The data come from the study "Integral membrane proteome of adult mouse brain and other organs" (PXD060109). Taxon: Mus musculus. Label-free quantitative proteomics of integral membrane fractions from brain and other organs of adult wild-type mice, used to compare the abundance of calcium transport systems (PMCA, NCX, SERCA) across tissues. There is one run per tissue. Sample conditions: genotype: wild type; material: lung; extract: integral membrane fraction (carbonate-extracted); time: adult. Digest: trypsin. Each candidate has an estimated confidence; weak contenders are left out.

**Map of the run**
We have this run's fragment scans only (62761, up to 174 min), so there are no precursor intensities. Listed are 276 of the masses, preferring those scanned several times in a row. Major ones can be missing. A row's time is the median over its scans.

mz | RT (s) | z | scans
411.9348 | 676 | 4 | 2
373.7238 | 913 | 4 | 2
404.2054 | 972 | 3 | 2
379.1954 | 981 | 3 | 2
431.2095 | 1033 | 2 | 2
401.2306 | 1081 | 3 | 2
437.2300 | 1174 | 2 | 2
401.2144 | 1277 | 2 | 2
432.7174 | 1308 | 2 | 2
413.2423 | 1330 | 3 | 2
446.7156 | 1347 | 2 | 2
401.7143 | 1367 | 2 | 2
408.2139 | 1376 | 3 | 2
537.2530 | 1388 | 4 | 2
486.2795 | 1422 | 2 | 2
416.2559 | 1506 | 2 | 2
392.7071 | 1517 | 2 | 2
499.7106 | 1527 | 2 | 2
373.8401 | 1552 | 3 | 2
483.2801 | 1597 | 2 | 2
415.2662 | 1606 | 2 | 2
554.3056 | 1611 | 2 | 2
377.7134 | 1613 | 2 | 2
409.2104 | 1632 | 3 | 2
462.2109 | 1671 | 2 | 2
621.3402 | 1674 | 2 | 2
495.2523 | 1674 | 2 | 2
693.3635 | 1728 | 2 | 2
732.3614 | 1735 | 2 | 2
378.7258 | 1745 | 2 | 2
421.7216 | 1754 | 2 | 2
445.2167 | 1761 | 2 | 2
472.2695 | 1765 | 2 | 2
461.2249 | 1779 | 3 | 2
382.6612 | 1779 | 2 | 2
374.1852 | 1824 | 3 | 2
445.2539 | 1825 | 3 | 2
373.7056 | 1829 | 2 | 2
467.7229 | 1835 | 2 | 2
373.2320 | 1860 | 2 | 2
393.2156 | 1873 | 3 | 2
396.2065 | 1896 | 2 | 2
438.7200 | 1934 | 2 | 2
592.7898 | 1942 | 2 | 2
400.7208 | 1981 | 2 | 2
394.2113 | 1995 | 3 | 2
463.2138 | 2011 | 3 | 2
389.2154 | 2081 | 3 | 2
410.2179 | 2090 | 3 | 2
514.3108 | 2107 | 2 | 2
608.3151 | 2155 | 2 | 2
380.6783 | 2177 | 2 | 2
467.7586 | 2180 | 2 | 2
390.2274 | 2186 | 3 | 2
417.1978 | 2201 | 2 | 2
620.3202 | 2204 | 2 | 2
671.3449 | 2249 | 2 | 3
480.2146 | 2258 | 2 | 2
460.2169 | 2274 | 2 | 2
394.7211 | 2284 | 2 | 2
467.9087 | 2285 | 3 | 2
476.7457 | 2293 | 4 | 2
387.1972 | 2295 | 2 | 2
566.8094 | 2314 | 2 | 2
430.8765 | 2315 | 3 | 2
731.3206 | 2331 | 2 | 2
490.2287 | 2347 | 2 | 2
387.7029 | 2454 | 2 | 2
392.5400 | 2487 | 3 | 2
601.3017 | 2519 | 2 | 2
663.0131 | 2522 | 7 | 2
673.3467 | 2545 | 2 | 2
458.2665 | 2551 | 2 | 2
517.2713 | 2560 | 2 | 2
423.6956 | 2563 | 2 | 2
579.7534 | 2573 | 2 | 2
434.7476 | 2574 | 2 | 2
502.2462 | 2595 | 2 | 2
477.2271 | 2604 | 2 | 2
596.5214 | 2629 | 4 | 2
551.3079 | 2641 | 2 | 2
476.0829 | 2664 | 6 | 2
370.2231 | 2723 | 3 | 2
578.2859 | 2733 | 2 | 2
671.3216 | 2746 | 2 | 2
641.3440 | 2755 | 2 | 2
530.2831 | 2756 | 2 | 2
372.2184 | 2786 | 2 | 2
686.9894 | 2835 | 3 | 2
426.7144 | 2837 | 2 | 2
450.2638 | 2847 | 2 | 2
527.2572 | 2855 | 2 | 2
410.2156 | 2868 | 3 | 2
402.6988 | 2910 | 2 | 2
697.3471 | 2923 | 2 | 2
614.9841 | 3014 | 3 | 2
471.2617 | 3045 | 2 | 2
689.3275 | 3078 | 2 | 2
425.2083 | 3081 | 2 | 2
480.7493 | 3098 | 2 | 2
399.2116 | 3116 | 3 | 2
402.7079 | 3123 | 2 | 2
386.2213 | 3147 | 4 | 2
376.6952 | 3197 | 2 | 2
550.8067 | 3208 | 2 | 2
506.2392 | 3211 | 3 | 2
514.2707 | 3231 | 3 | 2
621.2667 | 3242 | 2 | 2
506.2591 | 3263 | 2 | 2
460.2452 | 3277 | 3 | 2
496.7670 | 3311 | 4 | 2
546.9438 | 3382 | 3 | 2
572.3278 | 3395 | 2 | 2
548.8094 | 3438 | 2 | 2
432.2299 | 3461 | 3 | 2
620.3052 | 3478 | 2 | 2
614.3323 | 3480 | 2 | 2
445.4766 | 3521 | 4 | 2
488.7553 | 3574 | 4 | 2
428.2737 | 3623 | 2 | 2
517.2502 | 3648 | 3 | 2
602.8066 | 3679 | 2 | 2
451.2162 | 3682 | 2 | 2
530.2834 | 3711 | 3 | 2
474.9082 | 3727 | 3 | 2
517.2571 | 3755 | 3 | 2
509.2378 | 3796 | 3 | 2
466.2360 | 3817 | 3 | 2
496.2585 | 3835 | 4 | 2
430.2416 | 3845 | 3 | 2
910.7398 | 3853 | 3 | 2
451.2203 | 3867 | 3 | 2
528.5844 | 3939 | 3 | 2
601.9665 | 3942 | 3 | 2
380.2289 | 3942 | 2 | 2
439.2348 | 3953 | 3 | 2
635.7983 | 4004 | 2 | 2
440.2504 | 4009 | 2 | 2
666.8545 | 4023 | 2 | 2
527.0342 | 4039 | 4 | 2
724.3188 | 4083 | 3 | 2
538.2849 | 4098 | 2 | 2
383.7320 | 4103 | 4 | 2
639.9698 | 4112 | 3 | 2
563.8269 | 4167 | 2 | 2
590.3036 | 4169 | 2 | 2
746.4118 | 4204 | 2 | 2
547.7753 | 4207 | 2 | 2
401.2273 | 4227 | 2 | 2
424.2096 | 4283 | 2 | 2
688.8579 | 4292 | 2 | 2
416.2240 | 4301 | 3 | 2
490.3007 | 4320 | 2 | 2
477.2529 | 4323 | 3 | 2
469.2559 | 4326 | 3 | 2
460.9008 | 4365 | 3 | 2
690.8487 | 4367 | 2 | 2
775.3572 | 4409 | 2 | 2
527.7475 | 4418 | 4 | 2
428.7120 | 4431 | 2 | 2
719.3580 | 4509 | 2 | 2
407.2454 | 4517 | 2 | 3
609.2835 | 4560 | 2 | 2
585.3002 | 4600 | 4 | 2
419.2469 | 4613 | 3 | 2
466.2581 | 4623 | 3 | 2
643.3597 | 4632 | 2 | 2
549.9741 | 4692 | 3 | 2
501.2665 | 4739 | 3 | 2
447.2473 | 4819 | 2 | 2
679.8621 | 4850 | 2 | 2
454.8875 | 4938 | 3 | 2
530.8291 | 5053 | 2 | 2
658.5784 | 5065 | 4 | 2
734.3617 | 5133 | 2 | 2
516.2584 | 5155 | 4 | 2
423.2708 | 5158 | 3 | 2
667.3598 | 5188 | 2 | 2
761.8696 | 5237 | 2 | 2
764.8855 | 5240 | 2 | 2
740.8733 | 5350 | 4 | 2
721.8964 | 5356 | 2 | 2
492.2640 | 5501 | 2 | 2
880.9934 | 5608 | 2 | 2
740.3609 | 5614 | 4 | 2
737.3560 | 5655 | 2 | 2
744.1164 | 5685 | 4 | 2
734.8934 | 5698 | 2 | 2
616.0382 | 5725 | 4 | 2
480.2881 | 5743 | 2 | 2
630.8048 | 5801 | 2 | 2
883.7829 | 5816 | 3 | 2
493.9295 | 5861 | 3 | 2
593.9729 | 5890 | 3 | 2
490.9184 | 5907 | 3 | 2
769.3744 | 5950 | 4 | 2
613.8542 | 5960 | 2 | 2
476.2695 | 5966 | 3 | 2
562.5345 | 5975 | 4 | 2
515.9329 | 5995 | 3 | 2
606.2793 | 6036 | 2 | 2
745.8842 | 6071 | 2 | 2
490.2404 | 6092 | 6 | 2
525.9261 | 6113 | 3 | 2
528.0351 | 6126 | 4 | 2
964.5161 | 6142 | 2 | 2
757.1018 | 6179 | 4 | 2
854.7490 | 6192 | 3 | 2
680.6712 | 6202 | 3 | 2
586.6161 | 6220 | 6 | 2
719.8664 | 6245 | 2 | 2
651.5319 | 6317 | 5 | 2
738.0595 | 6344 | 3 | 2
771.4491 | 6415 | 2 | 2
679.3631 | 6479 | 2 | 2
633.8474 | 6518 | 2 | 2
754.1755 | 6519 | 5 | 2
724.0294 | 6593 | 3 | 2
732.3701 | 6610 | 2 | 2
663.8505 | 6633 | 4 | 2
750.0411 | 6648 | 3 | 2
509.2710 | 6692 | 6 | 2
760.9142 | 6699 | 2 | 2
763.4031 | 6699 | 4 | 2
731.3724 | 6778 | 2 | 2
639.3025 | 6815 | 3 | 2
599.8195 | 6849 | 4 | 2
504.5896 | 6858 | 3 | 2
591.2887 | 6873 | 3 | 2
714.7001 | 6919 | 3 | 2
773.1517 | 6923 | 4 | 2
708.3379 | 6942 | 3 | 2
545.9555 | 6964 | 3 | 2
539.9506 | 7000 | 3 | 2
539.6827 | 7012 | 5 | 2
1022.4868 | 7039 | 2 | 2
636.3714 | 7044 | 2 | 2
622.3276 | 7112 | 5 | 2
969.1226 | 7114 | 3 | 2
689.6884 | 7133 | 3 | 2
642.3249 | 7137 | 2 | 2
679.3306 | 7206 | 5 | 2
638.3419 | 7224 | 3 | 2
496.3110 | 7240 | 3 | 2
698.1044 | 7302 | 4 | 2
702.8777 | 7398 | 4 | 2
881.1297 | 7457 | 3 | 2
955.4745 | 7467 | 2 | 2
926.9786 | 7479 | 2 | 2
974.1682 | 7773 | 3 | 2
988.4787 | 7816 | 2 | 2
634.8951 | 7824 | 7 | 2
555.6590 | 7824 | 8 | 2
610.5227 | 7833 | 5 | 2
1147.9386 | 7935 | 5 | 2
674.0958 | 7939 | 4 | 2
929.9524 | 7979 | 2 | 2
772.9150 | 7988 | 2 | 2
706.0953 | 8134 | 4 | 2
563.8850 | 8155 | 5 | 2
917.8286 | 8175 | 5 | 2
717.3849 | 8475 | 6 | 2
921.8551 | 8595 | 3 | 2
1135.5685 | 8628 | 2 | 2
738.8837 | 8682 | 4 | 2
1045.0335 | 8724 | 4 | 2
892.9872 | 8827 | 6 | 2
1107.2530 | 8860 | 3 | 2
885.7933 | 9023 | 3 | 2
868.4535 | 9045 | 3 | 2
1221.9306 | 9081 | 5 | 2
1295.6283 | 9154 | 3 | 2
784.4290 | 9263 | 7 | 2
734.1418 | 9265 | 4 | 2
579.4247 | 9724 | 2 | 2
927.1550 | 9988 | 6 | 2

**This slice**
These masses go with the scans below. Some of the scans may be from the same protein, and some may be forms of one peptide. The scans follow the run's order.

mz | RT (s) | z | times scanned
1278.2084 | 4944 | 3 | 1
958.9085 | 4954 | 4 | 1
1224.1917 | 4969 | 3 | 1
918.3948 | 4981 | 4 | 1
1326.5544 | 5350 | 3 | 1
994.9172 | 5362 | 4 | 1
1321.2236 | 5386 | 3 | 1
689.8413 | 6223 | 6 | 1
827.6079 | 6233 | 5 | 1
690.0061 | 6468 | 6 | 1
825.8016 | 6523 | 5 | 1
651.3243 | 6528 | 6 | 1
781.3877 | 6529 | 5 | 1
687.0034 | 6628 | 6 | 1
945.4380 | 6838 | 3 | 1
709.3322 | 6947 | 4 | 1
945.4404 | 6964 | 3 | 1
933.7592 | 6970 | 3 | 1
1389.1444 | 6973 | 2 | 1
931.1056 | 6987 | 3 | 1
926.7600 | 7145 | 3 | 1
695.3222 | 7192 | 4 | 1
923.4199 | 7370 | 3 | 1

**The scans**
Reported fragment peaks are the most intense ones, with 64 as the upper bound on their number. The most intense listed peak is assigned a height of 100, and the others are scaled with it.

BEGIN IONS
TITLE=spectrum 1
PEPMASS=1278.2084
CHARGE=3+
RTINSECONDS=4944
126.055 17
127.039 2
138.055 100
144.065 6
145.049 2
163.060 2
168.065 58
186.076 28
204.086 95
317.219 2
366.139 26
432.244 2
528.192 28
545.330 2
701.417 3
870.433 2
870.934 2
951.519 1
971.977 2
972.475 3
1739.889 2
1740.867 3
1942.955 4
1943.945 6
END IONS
Best hit: VISNNC[Carbamidomethyl]TSYGVLDIGK with an N-glycan of about 2093 Da, composition not settled
Estimated probability: 90%
Other candidates: none
Peak identities: HexNAc fragment oxonium at 138.055, HexNAc fragment oxonium at 144.065, HexNAc-2H2O oxonium at 168.065, HexNAc-H2O oxonium at 186.076, HexNAc oxonium at 204.086, y3 at 317.219, HexHexNAc oxonium at 366.139, y4 at 432.244, Hex2HexNAc oxonium at 528.192, y5 at 545.330, y7 at 701.417, Y0^2+ at 870.433, Y0^2+ isotope at 870.934, y9 at 951.519, Y1^2+ at 971.977, Y1^2+ isotope at 972.475, Y0 at 1739.889, Y1 at 1942.955, Y1 isotope at 1943.945

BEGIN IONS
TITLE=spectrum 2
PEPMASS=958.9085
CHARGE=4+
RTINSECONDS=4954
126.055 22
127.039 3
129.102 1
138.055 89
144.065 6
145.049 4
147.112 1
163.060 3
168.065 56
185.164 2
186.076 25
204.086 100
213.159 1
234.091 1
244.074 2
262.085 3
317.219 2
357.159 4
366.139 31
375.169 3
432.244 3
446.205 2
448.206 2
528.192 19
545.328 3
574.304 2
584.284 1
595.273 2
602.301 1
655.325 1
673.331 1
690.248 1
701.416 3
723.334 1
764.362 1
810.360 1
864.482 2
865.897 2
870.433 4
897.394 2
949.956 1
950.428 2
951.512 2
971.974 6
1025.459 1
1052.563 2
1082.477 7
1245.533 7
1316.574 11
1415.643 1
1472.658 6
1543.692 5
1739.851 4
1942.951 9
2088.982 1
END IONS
Best hit: VISNNC[Carbamidomethyl]TSYGVLDIGK, carrying an N-glycan of composition HexNAc4Hex7Fuc1 (+2092.745 Da) at an undetermined site
Estimated probability: 90%
Other candidates: none
Peak identities: y1-18 at 129.102, HexNAc fragment oxonium at 138.055, HexNAc fragment oxonium at 144.065, y1 at 147.112, HexNAc-2H2O oxonium at 168.065, a2 at 185.164, HexNAc-H2O oxonium at 186.076, HexNAc oxonium at 204.086, b2 at 213.159, internal-C[Carbamidomethyl]T-28 at 234.091, internal-C[Carbamidomethyl]T-18 at 244.074, internal-C[Carbamidomethyl]T at 262.085, y3 at 317.219, HexHexNAc oxonium at 366.139, y4 at 432.244, Hex2HexNAc oxonium at 528.192, y5 at 545.328, y7 at 701.416, y14^2+ at 764.362, y8 at 864.482, Y0^2+ at 870.433, y9 at 951.512, Y1^2+ at 971.974, y10 at 1052.563, Y0 at 1739.851, Y1 at 1942.951, Y1+Fuc at 2088.982

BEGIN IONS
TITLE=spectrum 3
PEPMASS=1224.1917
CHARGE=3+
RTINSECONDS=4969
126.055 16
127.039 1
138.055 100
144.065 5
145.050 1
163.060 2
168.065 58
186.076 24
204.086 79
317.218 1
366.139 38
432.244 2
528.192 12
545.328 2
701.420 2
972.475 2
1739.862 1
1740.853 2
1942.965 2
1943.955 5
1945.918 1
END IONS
Best hit: VISNNC[Carbamidomethyl]TSYGVLDIGK, glycosylated (about 1931 Da of glycan, composition uncertain)
Estimated probability: 90%
Other candidates: none
Peak identities: HexNAc fragment oxonium at 138.055, HexNAc fragment oxonium at 144.065, HexNAc-2H2O oxonium at 168.065, HexNAc-H2O oxonium at 186.076, HexNAc oxonium at 204.086, y3 at 317.218, HexHexNAc oxonium at 366.139, y4 at 432.244, Hex2HexNAc oxonium at 528.192, y5 at 545.328, y7 at 701.420, Y0 at 1739.862, Y0 isotope at 1740.853, Y1 at 1942.965, Y1 isotope at 1943.955

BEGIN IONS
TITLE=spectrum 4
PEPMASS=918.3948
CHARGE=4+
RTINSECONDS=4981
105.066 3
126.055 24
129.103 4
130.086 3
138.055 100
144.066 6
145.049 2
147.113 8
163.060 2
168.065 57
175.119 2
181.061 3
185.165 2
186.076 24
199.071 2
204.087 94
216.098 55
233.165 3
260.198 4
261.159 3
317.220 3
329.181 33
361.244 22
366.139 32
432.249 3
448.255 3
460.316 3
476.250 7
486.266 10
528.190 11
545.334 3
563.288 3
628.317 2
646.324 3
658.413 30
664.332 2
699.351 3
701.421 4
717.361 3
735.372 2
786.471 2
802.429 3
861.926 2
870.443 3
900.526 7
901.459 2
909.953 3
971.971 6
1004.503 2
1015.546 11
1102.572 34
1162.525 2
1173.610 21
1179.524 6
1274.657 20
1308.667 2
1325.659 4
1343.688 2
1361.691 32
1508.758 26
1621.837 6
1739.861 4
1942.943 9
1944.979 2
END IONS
Best hit: VISNNC[Carbamidomethyl]TSYGVLDIGK plus an N-glycan near 1931 Da; its composition is open
Estimated probability: 90%
Other candidates: none
Peak identities: y1-18 at 129.103, y1-17 at 130.086, HexNAc fragment oxonium at 138.055, HexNAc fragment oxonium at 144.066, y1 at 147.113, HexNAc-2H2O oxonium at 168.065, a2 at 185.165, HexNAc-H2O oxonium at 186.076, HexNAc oxonium at 204.087, y3 at 317.220, HexHexNAc oxonium at 366.139, y4 at 432.249, Hex2HexNAc oxonium at 528.190, y5 at 545.334, y7 at 701.421, Y0^2+ at 870.443, Y1^2+ at 971.971, Y0 at 1739.861, Y1 at 1942.943

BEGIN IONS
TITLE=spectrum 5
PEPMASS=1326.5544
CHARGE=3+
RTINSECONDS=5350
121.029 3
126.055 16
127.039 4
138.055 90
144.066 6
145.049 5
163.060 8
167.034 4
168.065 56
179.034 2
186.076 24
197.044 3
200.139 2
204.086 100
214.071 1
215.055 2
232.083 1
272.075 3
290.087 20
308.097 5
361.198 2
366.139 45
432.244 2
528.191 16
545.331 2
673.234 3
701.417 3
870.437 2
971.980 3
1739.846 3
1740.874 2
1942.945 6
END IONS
Best hit: unidentified

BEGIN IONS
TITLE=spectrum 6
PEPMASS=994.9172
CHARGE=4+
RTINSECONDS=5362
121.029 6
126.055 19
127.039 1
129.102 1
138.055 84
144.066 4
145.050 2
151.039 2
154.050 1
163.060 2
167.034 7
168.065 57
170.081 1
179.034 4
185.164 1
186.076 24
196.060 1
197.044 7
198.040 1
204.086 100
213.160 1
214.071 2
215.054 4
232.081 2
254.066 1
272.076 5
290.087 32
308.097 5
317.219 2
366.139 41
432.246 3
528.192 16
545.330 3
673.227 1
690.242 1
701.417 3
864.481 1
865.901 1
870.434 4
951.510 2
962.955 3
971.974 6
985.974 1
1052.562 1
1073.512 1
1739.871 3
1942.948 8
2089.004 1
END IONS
Best hit: VISNNC[Carbamidomethyl]TSYGVLDIGK carrying about 2237 Da of N-glycan of unsettled composition
Estimated probability: 90%
Other candidates: none
Peak identities: y1-18 at 129.102, HexNAc fragment oxonium at 138.055, HexNAc fragment oxonium at 144.066, HexNAc-2H2O oxonium at 168.065, a2 at 185.164, HexNAc-H2O oxonium at 186.076, HexNAc oxonium at 204.086, b2 at 213.160, NeuGc-H2O oxonium at 290.087, NeuGc oxonium at 308.097, y3 at 317.219, HexHexNAc oxonium at 366.139, y4 at 432.246, Hex2HexNAc oxonium at 528.192, y5 at 545.330, y7 at 701.417, y8 at 864.481, Y0^2+ at 870.434, y9 at 951.510, Y1^2+ at 971.974, y10 at 1052.562, Y2^2+ at 1073.512, Y0 at 1739.871, Y1 at 1942.948

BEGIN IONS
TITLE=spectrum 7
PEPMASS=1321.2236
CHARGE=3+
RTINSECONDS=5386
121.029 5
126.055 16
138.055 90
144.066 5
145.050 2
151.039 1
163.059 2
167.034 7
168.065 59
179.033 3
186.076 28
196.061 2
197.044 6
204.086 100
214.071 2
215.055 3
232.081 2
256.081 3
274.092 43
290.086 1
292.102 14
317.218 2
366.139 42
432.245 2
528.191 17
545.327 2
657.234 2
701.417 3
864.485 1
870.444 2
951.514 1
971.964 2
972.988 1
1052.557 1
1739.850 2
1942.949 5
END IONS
Best hit: VISNNC[Carbamidomethyl]TSYGVLDIGK with an N-glycan of about 2222 Da, composition not settled
Estimated probability: 90%
Other candidates: none
Peak identities: HexNAc fragment oxonium at 138.055, HexNAc fragment oxonium at 144.066, HexNAc-2H2O oxonium at 168.065, HexNAc-H2O oxonium at 186.076, HexNAc oxonium at 204.086, NeuAc-H2O oxonium at 274.092, NeuAc oxonium at 292.102, y3 at 317.218, HexHexNAc oxonium at 366.139, y4 at 432.245, Hex2HexNAc oxonium at 528.191, y5 at 545.327, HexHexNAcNeuAc oxonium at 657.234, y7 at 701.417, y8 at 864.485, y9 at 951.514, y10 at 1052.557, Y0 at 1739.850, Y1 at 1942.949

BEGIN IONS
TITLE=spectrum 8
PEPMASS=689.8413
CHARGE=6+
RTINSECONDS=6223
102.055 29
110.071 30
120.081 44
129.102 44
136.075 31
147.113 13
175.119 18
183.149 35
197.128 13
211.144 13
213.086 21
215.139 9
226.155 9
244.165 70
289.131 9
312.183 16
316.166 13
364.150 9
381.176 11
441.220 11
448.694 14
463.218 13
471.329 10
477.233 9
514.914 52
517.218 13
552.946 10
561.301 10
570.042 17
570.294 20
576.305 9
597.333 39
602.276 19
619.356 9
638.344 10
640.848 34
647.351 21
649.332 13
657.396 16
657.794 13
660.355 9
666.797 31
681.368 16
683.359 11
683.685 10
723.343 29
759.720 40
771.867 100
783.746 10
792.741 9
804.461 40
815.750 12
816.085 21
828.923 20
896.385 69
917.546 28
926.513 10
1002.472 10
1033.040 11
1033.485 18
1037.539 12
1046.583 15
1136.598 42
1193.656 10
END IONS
Best hit: C[Carbamidomethyl]KEGKPVYISLPHFLHASPDVSEPIEGLHPNEDEHR
Estimated probability: 90%
Other candidates: none
Peak identities: immonium E at 102.055, immonium H at 110.071, immonium F at 120.081, immonium Y at 136.075, y1 at 175.119, internal-LP-28 at 183.149, internal-PV at 197.128, internal-LP at 211.144, internal-PD at 213.086, internal-KP at 226.155, b2 at 289.131, y2 at 312.183, y3 at 441.220, y7^2+ at 448.694, y13^3+ at 514.914, y8^2+ at 517.218, y10^2+ at 602.276, b11^2+ at 638.344, internal-PIEGLH at 647.351, y11-18^2+ at 657.794, y11^2+ at 666.797, y12^2+ at 723.343, b20^3+ at 759.720, y13^2+ at 771.867, b21^3+ at 792.741, b14^2+ at 828.923, y7 at 896.385, b18^2+ at 1033.040

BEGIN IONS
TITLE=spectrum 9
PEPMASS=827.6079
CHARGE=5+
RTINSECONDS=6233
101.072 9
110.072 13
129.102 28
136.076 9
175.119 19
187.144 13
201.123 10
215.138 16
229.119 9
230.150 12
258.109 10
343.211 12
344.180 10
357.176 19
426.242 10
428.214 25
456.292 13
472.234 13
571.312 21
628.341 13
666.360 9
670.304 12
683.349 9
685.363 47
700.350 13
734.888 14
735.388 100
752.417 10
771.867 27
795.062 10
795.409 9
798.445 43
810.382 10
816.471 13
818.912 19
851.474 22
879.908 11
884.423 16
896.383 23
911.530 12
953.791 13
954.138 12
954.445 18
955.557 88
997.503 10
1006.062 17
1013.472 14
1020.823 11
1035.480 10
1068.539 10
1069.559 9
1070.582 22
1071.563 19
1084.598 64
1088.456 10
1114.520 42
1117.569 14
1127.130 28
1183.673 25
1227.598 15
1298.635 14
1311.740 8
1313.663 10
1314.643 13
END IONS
The same neutral mass as scan 8, in a different charge state and at about the same time. Shared peaks include that scan's y1, y7 and y13^2+.
Best hit: C[Carbamidomethyl]KEGKPVYISLPHFLHASPDVSEPIEGLHPNEDEHR
Estimated probability: 60%
Other candidates: another sequence or form - 40%
Peak identities: immonium H at 110.072, immonium Y at 136.076, y1 at 175.119, b6 at 700.350, y13^2+ at 771.867, y15^2+ at 879.908, y7 at 896.383, y25^3+ at 953.791, y18^2+ at 1035.480, y20^2+ at 1114.520
Looks chimeric with: NNQHTVEMTLGGGAC[Carbamidomethyl]IIGGDLPAR, 3+, precursor 827.74. Ions: y3 at 343.211, y4 at 456.292, y6 at 628.341, y7 at 685.363, y8 at 798.445, y9 at 911.530, y10 at 1071.563, y14 at 1313.663

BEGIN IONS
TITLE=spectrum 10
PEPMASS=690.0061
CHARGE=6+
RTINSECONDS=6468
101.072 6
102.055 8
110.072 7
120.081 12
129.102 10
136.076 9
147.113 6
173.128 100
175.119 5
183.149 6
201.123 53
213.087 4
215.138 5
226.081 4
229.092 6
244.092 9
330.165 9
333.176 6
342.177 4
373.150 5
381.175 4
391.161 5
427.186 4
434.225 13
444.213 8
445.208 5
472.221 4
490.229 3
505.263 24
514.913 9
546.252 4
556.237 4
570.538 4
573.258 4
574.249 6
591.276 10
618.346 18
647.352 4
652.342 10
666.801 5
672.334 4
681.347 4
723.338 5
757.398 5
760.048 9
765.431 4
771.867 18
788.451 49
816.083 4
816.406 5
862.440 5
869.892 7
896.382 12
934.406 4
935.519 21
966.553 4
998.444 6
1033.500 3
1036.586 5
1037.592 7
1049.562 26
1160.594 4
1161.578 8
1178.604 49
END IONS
Best hit: C[Carbamidomethyl]KEGKPVYISLPHFLHASPDVSEPIEGLHPNEDEHR picked at isotope +1
Estimated probability: 60%
Other candidates: another sequence or form - 40%
Peak identities: immonium E at 102.055, immonium H at 110.072, immonium F at 120.081, immonium Y at 136.076, y1 at 175.119, y6-18^2+ at 391.161, y13^3+ at 514.913, y4 at 556.237, y11^2+ at 666.801, y12^2+ at 723.338, y13^2+ at 771.867, y7 at 896.382

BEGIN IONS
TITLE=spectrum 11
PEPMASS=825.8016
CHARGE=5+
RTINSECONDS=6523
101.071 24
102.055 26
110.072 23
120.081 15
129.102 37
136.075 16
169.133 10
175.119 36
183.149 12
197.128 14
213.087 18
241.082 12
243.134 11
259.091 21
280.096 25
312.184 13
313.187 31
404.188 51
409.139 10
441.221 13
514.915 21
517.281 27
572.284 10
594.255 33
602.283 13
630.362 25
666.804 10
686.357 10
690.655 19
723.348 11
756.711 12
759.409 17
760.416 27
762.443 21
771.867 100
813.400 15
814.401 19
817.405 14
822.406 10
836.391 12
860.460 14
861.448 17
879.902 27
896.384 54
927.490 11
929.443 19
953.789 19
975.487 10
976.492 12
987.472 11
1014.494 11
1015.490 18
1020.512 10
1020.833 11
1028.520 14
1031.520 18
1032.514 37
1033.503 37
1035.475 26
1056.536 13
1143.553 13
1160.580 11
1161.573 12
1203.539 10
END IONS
Compared with scan 8, this peptide measures about 9.03 Da lighter. The peaks in common include scan 8's y2, y3, y7, y10^2+, y11^2+, y12^2+, y13^2+ and y13^3+. Moved by the same mass, divided by the ion's charge: that scan's b2 to 280.096, b18^2+ to 1028.520, b20^3+ to 756.711.
Best hit: C[Trioxidation]KEGKPVYISLPHFLHASPDVSEPIEGLHPNEDEHR
Estimated probability: 90%
Other candidates: none
Peak identities: immonium E at 102.055, immonium H at 110.072, immonium F at 120.081, immonium Y at 136.075, internal-PV-28 at 169.133, y1 at 175.119, internal-PV at 197.128, internal-PD at 213.087, internal-IE at 243.134, b2 at 280.096, y2 at 312.184, b3 at 409.139, y3 at 441.221, y13^3+ at 514.915, b5 at 594.255, y10^2+ at 602.283, y11^2+ at 666.804, y18^3+ at 690.655, y12^2+ at 723.348, b20^3+ at 756.711, y13^2+ at 771.867, precursor-17^5+ at 822.406, y14^2+ at 836.391, y15^2+ at 879.902, y7 at 896.384, y16^2+ at 929.443, y25^3+ at 953.789, b17-17^2+ at 976.492, b18^2+ at 1028.520, b28^3+ at 1031.520, y18^2+ at 1035.475, y10 at 1203.539

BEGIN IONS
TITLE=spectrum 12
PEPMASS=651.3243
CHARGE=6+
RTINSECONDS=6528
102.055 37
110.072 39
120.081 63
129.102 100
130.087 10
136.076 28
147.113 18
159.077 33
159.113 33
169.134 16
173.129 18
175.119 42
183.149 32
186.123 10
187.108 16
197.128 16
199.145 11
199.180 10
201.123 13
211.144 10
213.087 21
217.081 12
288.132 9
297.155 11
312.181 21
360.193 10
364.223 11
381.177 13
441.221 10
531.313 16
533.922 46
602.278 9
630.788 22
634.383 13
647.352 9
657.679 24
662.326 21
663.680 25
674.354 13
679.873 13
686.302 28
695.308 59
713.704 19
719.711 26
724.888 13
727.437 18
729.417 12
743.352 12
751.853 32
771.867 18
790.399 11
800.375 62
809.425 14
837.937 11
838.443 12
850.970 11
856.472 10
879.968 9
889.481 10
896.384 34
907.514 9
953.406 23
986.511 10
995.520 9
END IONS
Best hit: EGKPVYISLPHFLHASPDVSEPIEGLH[Carbamidomethyl]PNEDEHR
Estimated probability: 25%
Other candidates: EGKPVYISLPHFLHASPDVSEPIEGLHPNED[Carbamidomethyl]EHR - 5%; another sequence or form - 70%
The fragments leave the site open.
Peak identities, assuming the first: a1 at 102.055, immonium H at 110.072, immonium F at 120.081, immonium Y at 136.076, a2 at 159.077, internal-VS-28 at 159.113, internal-PV-28 at 169.134, internal-IS-28 at 173.129, y1 at 175.119, internal-LP-28 at 183.149, internal-GK at 186.123, internal-VS at 187.108, internal-PV at 197.128, internal-IS at 201.123, internal-LP at 211.144, internal-PD at 213.087, internal-SE at 217.081, b3-18 at 297.155, y2 at 312.181, internal-PVY at 360.193, y3 at 441.221, y13^3+ at 533.922, y9^2+ at 602.278, y10^2+ at 630.788, b18^3+ at 663.680, b6 at 674.354, y11-18^2+ at 686.302, y11^2+ at 695.308, y12^2+ at 751.853, y13^2+ at 800.375, b16-18^2+ at 879.968, y7 at 896.384, b18-17^2+ at 986.511

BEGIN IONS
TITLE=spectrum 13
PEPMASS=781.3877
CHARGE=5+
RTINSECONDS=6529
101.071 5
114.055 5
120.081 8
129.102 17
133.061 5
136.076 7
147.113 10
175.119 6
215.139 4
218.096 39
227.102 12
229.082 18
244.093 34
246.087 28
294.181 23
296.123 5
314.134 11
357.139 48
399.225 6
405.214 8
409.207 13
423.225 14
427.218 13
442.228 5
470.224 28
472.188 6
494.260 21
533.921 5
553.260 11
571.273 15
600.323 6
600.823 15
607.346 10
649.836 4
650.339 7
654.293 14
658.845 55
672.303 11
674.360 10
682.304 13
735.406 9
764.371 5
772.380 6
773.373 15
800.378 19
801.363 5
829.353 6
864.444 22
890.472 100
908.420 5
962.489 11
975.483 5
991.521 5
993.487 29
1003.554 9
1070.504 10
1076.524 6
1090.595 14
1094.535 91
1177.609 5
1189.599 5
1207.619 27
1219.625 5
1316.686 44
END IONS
Best hit: EGKPVYISLPHFLHASPDVSEPIEGLH[Carbamidomethyl]PNEDEHR
Estimated probability: 15%
Other candidates: EGKPVYISLPHFLHASPDVSEPIEGLHPNEDEH[Carbamidomethyl]R - 10%; another sequence or form - 75%
The fragments leave the site open.
Peak identities, assuming the first: immonium F at 120.081, immonium Y at 136.076, y1 at 175.119, b5-17 at 494.260, y13^3+ at 533.921, y13^2+ at 800.378, y15^2+ at 908.420

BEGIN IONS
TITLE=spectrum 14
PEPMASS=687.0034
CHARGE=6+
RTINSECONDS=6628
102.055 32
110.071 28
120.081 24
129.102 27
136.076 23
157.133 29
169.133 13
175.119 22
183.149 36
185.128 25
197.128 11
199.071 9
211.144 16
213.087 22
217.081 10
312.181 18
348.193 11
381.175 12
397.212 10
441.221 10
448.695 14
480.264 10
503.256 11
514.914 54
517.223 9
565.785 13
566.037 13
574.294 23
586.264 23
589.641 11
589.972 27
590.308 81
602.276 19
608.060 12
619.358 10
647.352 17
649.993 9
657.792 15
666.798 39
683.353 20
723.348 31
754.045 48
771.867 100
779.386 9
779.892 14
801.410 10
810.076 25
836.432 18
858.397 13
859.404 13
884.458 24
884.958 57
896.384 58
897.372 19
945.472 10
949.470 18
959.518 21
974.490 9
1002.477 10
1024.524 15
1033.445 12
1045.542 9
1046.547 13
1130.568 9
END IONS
Best hit: C[Pyro-carbamidomethyl]KEGKPVYISLPHFLHASPDVSEPIEGLHPNEDEHR
Estimated probability: 35%
Other candidates: another sequence or form - 65%
Peak identities: immonium E at 102.055, immonium H at 110.071, immonium F at 120.081, immonium Y at 136.076, internal-PV-28 at 169.133, y1 at 175.119, internal-LP-28 at 183.149, internal-PV at 197.128, internal-SE-18 at 199.071, internal-LP at 211.144, internal-PD at 213.087, internal-SE at 217.081, y2 at 312.181, y3 at 441.221, y7^2+ at 448.695, y13^3+ at 514.914, y8^2+ at 517.223, b5 at 586.264, y10^2+ at 602.276, internal-PIEGLH at 647.352, y11-18^2+ at 657.792, y11^2+ at 666.798, b18^3+ at 683.353, y12^2+ at 723.348, b20^3+ at 754.045, y13^2+ at 771.867, y7 at 896.384, b18^2+ at 1024.524, y8 at 1033.445, b20^2+ at 1130.568

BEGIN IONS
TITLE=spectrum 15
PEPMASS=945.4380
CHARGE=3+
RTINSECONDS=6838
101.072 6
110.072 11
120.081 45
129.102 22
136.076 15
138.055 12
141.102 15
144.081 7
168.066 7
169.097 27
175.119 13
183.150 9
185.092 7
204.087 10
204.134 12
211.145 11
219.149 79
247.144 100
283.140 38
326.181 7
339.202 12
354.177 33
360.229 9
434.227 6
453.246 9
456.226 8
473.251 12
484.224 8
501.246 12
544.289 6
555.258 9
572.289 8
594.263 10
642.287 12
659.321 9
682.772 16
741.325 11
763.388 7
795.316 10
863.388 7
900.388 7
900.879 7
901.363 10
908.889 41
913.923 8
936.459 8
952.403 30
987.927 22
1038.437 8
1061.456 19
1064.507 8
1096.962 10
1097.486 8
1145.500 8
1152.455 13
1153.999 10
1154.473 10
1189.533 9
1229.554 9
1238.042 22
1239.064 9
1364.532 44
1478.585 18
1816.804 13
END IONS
Best hit: FVLPANAFASPLQNPDNHC[Carbamidomethyl]FC[Carbamidomethyl]TEK[Carbamidomethyl]
Estimated probability: 40%
Other candidates: FVLPANAFASPLQNPDNHC[Carbamidomethyl]FC[Carbamidomethyl]TE[Carbamidomethyl]K - 30%; another sequence or form - 30%
The fragments leave the site open.
Peak identities, assuming the first: immonium Q at 101.072, immonium H at 110.072, immonium F at 120.081, internal-PA-28 at 141.102, internal-PA at 169.097, internal-LP-28 at 183.150, internal-SP at 185.092, y1 at 204.134, internal-LP at 211.145, a2 at 219.149, b2 at 247.144, internal-PAN at 283.140, internal-PLQ at 339.202, internal-PANA at 354.177, b3 at 360.229, y3 at 434.227, internal-PLQN at 453.246, internal-PANAF at 501.246, y4 at 594.263, y10^2+ at 682.772, y5 at 741.325, y12-17^2+ at 795.316, y22^3+ at 863.388, y14-17^2+ at 900.388, y6 at 901.363, y14^2+ at 908.889, y15^2+ at 952.403, y16^2+ at 987.927, y17^2+ at 1061.456, y18^2+ at 1096.962, y19-17^2+ at 1145.500, y8 at 1152.455, y19^2+ at 1153.999, y20^2+ at 1189.533, y21^2+ at 1238.042, y10 at 1364.532, y11 at 1478.585, y14 at 1816.804

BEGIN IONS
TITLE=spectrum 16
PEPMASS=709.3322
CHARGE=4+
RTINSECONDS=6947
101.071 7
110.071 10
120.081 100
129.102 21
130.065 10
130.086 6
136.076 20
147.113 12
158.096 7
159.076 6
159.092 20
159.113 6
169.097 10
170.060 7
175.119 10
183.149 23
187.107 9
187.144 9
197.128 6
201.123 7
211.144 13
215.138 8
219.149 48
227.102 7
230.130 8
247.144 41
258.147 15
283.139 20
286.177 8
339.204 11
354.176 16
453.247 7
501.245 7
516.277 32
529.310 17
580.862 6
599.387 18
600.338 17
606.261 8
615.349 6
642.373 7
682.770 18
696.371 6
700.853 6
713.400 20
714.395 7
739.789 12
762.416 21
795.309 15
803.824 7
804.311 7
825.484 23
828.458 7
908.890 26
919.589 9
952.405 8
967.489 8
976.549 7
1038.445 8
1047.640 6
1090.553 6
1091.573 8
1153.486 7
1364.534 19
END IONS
Best hit: FVLPANAFASPLQNPDNH[Carbamidomethyl]C[Carbamidomethyl]FC[Carbamidomethyl]TEK
Estimated probability: 30%
Other candidates: FVLPANAFASPLQNPD[Carbamidomethyl]NHC[Carbamidomethyl]FC[Carbamidomethyl]TEK - 5%; another sequence or form - 65%
The fragments leave the site open.
Peak identities, assuming the first: immonium Q at 101.071, immonium H at 110.071, immonium F at 120.081, y1-18 at 129.102, y1-17 at 130.086, y1 at 147.113, internal-AS at 159.076, internal-PA at 169.097, internal-LP-28 at 183.149, internal-LP at 211.144, a2 at 219.149, b2 at 247.144, y2-18 at 258.147, internal-PAN at 283.139, internal-PLQ at 339.204, internal-PANA at 354.176, internal-PLQN at 453.247, internal-PANAF at 501.245, y14^3+ at 606.261, y10^2+ at 682.770, b7-17 at 696.371, b7 at 713.400, y11^2+ at 739.789, y12-17^2+ at 795.309, y12^2+ at 803.824, y14^2+ at 908.890, y15^2+ at 952.405, y10 at 1364.534

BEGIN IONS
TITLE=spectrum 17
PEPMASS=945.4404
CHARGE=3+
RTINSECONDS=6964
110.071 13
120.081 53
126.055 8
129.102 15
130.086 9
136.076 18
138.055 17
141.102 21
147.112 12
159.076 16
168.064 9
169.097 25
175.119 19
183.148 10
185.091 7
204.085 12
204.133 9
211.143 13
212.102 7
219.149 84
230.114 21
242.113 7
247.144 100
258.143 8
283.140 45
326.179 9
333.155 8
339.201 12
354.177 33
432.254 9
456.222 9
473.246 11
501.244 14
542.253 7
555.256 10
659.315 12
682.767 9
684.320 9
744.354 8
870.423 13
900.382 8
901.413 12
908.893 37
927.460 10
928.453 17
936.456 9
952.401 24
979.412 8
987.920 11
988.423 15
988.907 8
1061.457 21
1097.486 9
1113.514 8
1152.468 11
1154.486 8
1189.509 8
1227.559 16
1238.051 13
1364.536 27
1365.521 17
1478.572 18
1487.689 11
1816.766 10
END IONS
Best hit: FVLPANAFASPLQNPDNH[Carbamidomethyl]C[Carbamidomethyl]FC[Carbamidomethyl]TEK
Estimated probability: 35%
Other candidates: another sequence or form - 65%
Peak identities: immonium H at 110.071, immonium F at 120.081, y1-18 at 129.102, y1-17 at 130.086, internal-PA-28 at 141.102, y1 at 147.112, internal-AS at 159.076, internal-PA at 169.097, internal-LP-28 at 183.148, internal-SP at 185.091, internal-LP at 211.143, internal-NP at 212.102, a2 at 219.149, b2 at 247.144, y2-18 at 258.143, internal-PAN at 283.140, internal-NAF at 333.155, internal-PLQ at 339.201, internal-PANA at 354.177, internal-PANAF at 501.244, y10^2+ at 682.767, y14-17^2+ at 900.382, y14^2+ at 908.893, y15^2+ at 952.401, y16-17^2+ at 979.412, y16^2+ at 987.920, y16^2+ isotope at 988.423, y17^2+ at 1061.457, y20^2+ at 1189.509, y21^2+ at 1238.051, y10 at 1364.536, y11 at 1478.572, y14 at 1816.766

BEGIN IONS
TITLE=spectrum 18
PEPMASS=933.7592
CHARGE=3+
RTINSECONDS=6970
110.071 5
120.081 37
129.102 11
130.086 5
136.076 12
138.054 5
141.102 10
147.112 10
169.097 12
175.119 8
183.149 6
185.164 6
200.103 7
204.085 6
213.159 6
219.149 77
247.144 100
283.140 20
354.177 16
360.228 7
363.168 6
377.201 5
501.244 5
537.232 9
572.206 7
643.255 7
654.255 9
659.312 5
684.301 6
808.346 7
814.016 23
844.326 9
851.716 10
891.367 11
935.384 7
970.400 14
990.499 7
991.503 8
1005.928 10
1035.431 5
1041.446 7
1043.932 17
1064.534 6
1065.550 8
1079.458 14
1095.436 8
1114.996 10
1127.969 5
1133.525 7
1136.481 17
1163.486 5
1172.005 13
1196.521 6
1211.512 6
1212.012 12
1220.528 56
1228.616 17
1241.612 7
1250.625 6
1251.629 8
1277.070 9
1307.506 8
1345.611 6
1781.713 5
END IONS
Best hit: no peptide assigned

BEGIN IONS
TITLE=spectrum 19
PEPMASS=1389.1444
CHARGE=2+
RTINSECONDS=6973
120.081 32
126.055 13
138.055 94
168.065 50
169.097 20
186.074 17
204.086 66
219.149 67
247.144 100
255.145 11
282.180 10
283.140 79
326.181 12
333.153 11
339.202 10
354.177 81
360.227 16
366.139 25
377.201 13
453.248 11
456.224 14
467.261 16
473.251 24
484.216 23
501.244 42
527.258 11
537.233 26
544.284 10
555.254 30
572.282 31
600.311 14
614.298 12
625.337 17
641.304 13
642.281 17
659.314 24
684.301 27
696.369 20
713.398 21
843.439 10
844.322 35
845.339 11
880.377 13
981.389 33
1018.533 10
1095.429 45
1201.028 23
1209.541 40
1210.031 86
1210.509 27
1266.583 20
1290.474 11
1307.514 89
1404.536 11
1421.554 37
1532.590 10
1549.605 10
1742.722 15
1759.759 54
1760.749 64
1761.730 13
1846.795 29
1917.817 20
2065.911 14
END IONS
Best hit: FVLPANAFASPLQNPDNHC[Carbamidomethyl]FC[Carbamidomethyl]TEK
Estimated probability: 99%
Other candidates: none
Peak identities: immonium F at 120.081, internal-PA at 169.097, a2 at 219.149, b2 at 247.144, internal-LPA at 282.180, internal-PAN at 283.140, internal-NAF at 333.153, internal-PLQ at 339.202, internal-PANA at 354.177, b3 at 360.227, y3 at 377.201, internal-PANAF at 501.244, y4 at 537.233, internal-PANAFA at 572.282, b6-17 at 625.337, y5 at 684.301, b7-17 at 696.369, b7 at 713.398, b8-17 at 843.439, y6 at 844.322, y14^2+ at 880.377, y7 at 981.389, b10 at 1018.533, y8 at 1095.429, y21^2+ at 1209.541, y10-17 at 1290.474, y10 at 1307.514, y11-17 at 1404.536, y11 at 1421.554, y12-17 at 1532.590, y12 at 1549.605, y14-17 at 1742.722, y14 at 1759.759, y14 isotope at 1760.749, y15 at 1846.795, y16 at 1917.817

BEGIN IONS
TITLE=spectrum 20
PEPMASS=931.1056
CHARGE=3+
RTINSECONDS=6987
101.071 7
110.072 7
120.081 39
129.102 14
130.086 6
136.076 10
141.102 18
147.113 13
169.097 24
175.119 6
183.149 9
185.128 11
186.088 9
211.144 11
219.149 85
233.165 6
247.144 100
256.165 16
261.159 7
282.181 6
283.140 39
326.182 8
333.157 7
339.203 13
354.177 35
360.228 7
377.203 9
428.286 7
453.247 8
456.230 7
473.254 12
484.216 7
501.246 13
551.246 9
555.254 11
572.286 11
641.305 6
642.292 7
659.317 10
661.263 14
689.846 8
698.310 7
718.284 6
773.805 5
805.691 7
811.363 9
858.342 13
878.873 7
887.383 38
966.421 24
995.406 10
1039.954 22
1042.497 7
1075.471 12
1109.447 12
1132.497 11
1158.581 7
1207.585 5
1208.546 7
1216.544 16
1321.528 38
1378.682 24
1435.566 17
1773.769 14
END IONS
Relative to scan 19, this peptide measures about 14.02 Da heavier. Shared peaks include scan 19's b2, b3 and y3. Moved by the same mass: that scan's y4 to 551.246, y5 to 698.310, y6 to 858.342, y7 to 995.406, y8 to 1109.447.
Best hit: FVLPANAFASPLQNPDNHC[Carbamidomethyl]FC[Propionamide]TEK
Estimated probability: 90%
Other candidates: none
Peak identities: immonium Q at 101.071, immonium H at 110.072, immonium F at 120.081, y1-18 at 129.102, y1-17 at 130.086, internal-PA-28 at 141.102, y1 at 147.113, internal-PA at 169.097, internal-LP-28 at 183.149, internal-AN at 186.088, internal-LP at 211.144, a2 at 219.149, b2 at 247.144, internal-LPA at 282.181, internal-PAN at 283.140, internal-NAF at 333.157, internal-PLQ at 339.203, internal-PANA at 354.177, b3 at 360.228, y3 at 377.203, internal-PLQN at 453.247, internal-PANAF at 501.246, y4 at 551.246, internal-PANAFA at 572.286, y10^2+ at 661.263, y5 at 698.310, y11^2+ at 718.284, y12-17^2+ at 773.805, y21^3+ at 811.363, y6 at 858.342, y14-17^2+ at 878.873, y14^2+ at 887.383, y16^2+ at 966.421, y7 at 995.406, y17^2+ at 1039.954, y18^2+ at 1075.471, y8 at 1109.447, y19^2+ at 1132.497, y21^2+ at 1216.544, y10 at 1321.528, y11 at 1435.566, y14 at 1773.769

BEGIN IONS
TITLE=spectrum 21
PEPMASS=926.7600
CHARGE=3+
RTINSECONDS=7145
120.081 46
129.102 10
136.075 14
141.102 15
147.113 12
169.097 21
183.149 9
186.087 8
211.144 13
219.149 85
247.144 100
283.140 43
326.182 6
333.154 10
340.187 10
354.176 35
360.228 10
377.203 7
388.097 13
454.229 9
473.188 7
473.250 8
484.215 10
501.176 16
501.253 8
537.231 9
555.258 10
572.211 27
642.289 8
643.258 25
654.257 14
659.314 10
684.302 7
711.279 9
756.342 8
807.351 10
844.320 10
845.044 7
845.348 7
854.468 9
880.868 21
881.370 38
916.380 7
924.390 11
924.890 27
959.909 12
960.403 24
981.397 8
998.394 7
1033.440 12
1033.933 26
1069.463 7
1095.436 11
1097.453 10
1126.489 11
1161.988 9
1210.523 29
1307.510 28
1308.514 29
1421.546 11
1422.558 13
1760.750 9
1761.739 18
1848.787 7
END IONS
Compared with scan 19, the neutral mass is about 0.98 Da heavier. The peaks in common include that scan's y3, y4, y5, y6, y7, y8, y10 and y11. Shifted by that mass, divided by the ion's charge: that scan's y14 to 1760.750, y14^2+ to 880.868.
Best hit: FVLPANAFASPLQ[Deamidated]NPDNHC[Carbamidomethyl]FC[Carbamidomethyl]TEK
Estimated probability: 70%
Other candidates: FVLPANAFASPLQN[Deamidated]PDNHC[Carbamidomethyl]FC[Carbamidomethyl]TEK - 25%
The fragments leave the site open.
Peak identities, assuming the first: immonium F at 120.081, y1-18 at 129.102, y1 at 147.113, a2 at 219.149, b2 at 247.144, internal-PAN at 283.140, internal-NAF at 333.154, internal-PLQ[Deamidated] at 340.187, internal-PANA at 354.176, b3 at 360.228, y3 at 377.203, internal-PLQ[Deamidated]N at 454.229, y4 at 537.231, y10^2+ at 654.257, y5 at 684.302, y11^2+ at 711.279, y6 at 844.320, y14^2+ at 880.868, y14^2+ isotope at 881.370, y15^2+ at 924.390, y16^2+ at 959.909, y16^2+ isotope at 960.403, y7 at 981.397, y17^2+ at 1033.440, y17^2+ isotope at 1033.933, y8 at 1095.436, y10 at 1307.510, y10 isotope at 1308.514, y11 at 1421.546, y11 isotope at 1422.558, y14 at 1760.750, y14 isotope at 1761.739

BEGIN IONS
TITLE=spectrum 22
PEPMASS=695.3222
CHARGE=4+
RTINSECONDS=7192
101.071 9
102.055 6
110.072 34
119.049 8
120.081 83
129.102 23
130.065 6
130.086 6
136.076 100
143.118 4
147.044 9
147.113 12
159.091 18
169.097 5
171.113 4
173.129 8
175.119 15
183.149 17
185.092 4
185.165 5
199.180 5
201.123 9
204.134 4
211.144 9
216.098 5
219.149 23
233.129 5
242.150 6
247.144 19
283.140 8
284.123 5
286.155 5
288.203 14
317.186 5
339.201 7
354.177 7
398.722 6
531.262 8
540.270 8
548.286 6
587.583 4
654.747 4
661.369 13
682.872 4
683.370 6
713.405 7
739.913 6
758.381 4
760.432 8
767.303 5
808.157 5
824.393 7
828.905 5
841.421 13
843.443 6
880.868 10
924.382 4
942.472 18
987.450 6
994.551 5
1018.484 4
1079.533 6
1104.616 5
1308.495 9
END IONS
Against scan 19, this peptide measures about 0.99 Da heavier. Recurring here: scan 19's b2 and b7. Moved by the same mass, divided by the ion's charge: that scan's y10 to 1308.495, y14^2+ to 880.868.
Best hit: FVLPANAFASPLQNPDN[Deamidated]HC[Carbamidomethyl]FC[Carbamidomethyl]TEK
Estimated probability: 80%
Other candidates: another sequence or form - 20%
Peak identities: immonium Q at 101.071, immonium E at 102.055, immonium H at 110.072, immonium F at 120.081, y1-18 at 129.102, y1-17 at 130.086, y1 at 147.113, a2 at 219.149, b2 at 247.144, internal-PAN at 283.140, internal-PLQ at 339.201, internal-PANA at 354.177, y14^3+ at 587.583, y10^2+ at 654.747, b7 at 713.405, b8-17 at 843.443, y14^2+ at 880.868, y15^2+ at 924.382, y10 at 1308.495

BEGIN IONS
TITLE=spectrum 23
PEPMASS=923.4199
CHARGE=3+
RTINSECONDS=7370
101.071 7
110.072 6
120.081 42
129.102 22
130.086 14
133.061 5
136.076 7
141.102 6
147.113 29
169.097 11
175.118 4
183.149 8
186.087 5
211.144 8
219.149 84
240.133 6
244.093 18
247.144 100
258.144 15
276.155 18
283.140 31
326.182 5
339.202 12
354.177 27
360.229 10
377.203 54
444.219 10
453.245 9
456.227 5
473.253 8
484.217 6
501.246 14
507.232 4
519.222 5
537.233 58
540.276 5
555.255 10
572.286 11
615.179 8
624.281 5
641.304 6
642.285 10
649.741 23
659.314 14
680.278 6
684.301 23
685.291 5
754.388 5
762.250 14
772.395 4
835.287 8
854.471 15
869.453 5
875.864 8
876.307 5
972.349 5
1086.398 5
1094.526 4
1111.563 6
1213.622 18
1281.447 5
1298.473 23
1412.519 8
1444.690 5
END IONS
Compared with scan 19, the neutral mass is about 9.04 Da lighter. The peaks in common include that scan's b2, b3, y3, y4 and y5. Moved by the same mass: that scan's y6 to 835.287, y7 to 972.349, y8 to 1086.398, y10 to 1298.473, y11 to 1412.519.
Best hit: FVLPANAFASPLQNPDNHC[Trioxidation]FC[Carbamidomethyl]TEK
Estimated probability: 90%
Other candidates: none
Peak identities: immonium Q at 101.071, immonium H at 110.072, immonium F at 120.081, y1-18 at 129.102, y1-17 at 130.086, internal-PA-28 at 141.102, y1 at 147.113, internal-PA at 169.097, internal-LP-28 at 183.149, internal-AN at 186.087, internal-LP at 211.144, a2 at 219.149, b2 at 247.144, y2-18 at 258.144, y2 at 276.155, internal-PAN at 283.140, internal-PLQ at 339.202, internal-PANA at 354.177, b3 at 360.229, y3 at 377.203, internal-PLQN at 453.245, internal-PANAF at 501.246, y4-18 at 519.222, y4 at 537.233, internal-PANAFA at 572.286, internal-PDNHC[Trioxidation] at 615.179, y10^2+ at 649.741, y5 at 684.301, internal-PDNHC[Trioxidation]F at 762.250, y6 at 835.287, y14^2+ at 875.864, y7 at 972.349, y8 at 1086.398, y10-17 at 1281.447, y10 at 1298.473, y11 at 1412.519

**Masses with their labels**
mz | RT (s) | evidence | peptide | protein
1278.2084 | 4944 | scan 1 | VISNNC[Carbamidomethyl]TSYGVLDIGK carrying about 2093 Da of N-glycan of unsettled composition | Cd36
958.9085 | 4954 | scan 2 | VISNNC[Carbamidomethyl]TSYGVLDIGK + an N-glycan of composition HexNAc4Hex7Fuc1 (+2092.745 Da) (site open) | Cd36
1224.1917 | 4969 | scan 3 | VISNNC[Carbamidomethyl]TSYGVLDIGK with an N-glycan of about 1931 Da, composition not settled | Cd36
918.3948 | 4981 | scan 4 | VISNNC[Carbamidomethyl]TSYGVLDIGK with an N-glycan of about 1931 Da, composition not settled | Cd36
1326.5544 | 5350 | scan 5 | unknown | -
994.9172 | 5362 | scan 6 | VISNNC[Carbamidomethyl]TSYGVLDIGK, glycosylated (about 2237 Da of glycan, composition uncertain) | Cd36
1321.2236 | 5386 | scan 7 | VISNNC[Carbamidomethyl]TSYGVLDIGK plus an N-glycan near 2222 Da; its composition is open | Cd36
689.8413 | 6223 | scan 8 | C[Carbamidomethyl]KEGKPVYISLPHFLHASPDVSEPIEGLHPNEDEHR | Cd36
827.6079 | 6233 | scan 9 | C[Carbamidomethyl]KEGKPVYISLPHFLHASPDVSEPIEGLHPNEDEHR (uncertain) | Cd36, if the peptide is right
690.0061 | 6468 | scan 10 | C[Carbamidomethyl]KEGKPVYISLPHFLHASPDVSEPIEGLHPNEDEHR picked at isotope +1 (uncertain) | Cd36, if the peptide is right
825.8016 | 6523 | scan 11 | C[Trioxidation]KEGKPVYISLPHFLHASPDVSEPIEGLHPNEDEHR | Cd36
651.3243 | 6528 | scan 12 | EGKPVYISLPHFLHASPDVSEPIEGLH[Carbamidomethyl]PNEDEHR (only a guess) | Cd36, if the peptide is right
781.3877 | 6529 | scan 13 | EGKPVYISLPHFLHASPDVSEPIEGLH[Carbamidomethyl]PNEDEHR (only a guess) | Cd36, if the peptide is right
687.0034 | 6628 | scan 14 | C[Pyro-carbamidomethyl]KEGKPVYISLPHFLHASPDVSEPIEGLHPNEDEHR (only a guess) | Cd36, if the peptide is right
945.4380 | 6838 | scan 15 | FVLPANAFASPLQNPDNHC[Carbamidomethyl]FC[Carbamidomethyl]TEK[Carbamidomethyl] (only a guess) | Cd36, if the peptide is right
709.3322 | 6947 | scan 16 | FVLPANAFASPLQNPDNH[Carbamidomethyl]C[Carbamidomethyl]FC[Carbamidomethyl]TEK (only a guess) | Cd36, if the peptide is right
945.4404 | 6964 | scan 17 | FVLPANAFASPLQNPDNH[Carbamidomethyl]C[Carbamidomethyl]FC[Carbamidomethyl]TEK (only a guess) | Cd36, if the peptide is right
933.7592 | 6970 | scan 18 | unknown | -
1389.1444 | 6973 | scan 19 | FVLPANAFASPLQNPDNHC[Carbamidomethyl]FC[Carbamidomethyl]TEK | Cd36
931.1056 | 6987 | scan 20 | FVLPANAFASPLQNPDNHC[Carbamidomethyl]FC[Propionamide]TEK | Cd36
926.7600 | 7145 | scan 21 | FVLPANAFASPLQ[Deamidated]NPDNHC[Carbamidomethyl]FC[Carbamidomethyl]TEK (site uncertain) | Cd36
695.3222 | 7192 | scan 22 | FVLPANAFASPLQNPDN[Deamidated]HC[Carbamidomethyl]FC[Carbamidomethyl]TEK (uncertain) | Cd36, if the peptide is right
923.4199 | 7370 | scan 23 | FVLPANAFASPLQNPDNHC[Trioxidation]FC[Carbamidomethyl]TEK | Cd36

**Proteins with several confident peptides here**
- Scans 1, 2, 3, 4, 6, 7, 8, 11, 19, 20, 21 and 23: 3 peptides of Platelet glycoprotein 4 (Cd36, Q08857). These scans cover residues 293-368 of its 472 residues. Scans 9, 10, 12, 13, 14, 15, 16, 17 and 22 may belong here too.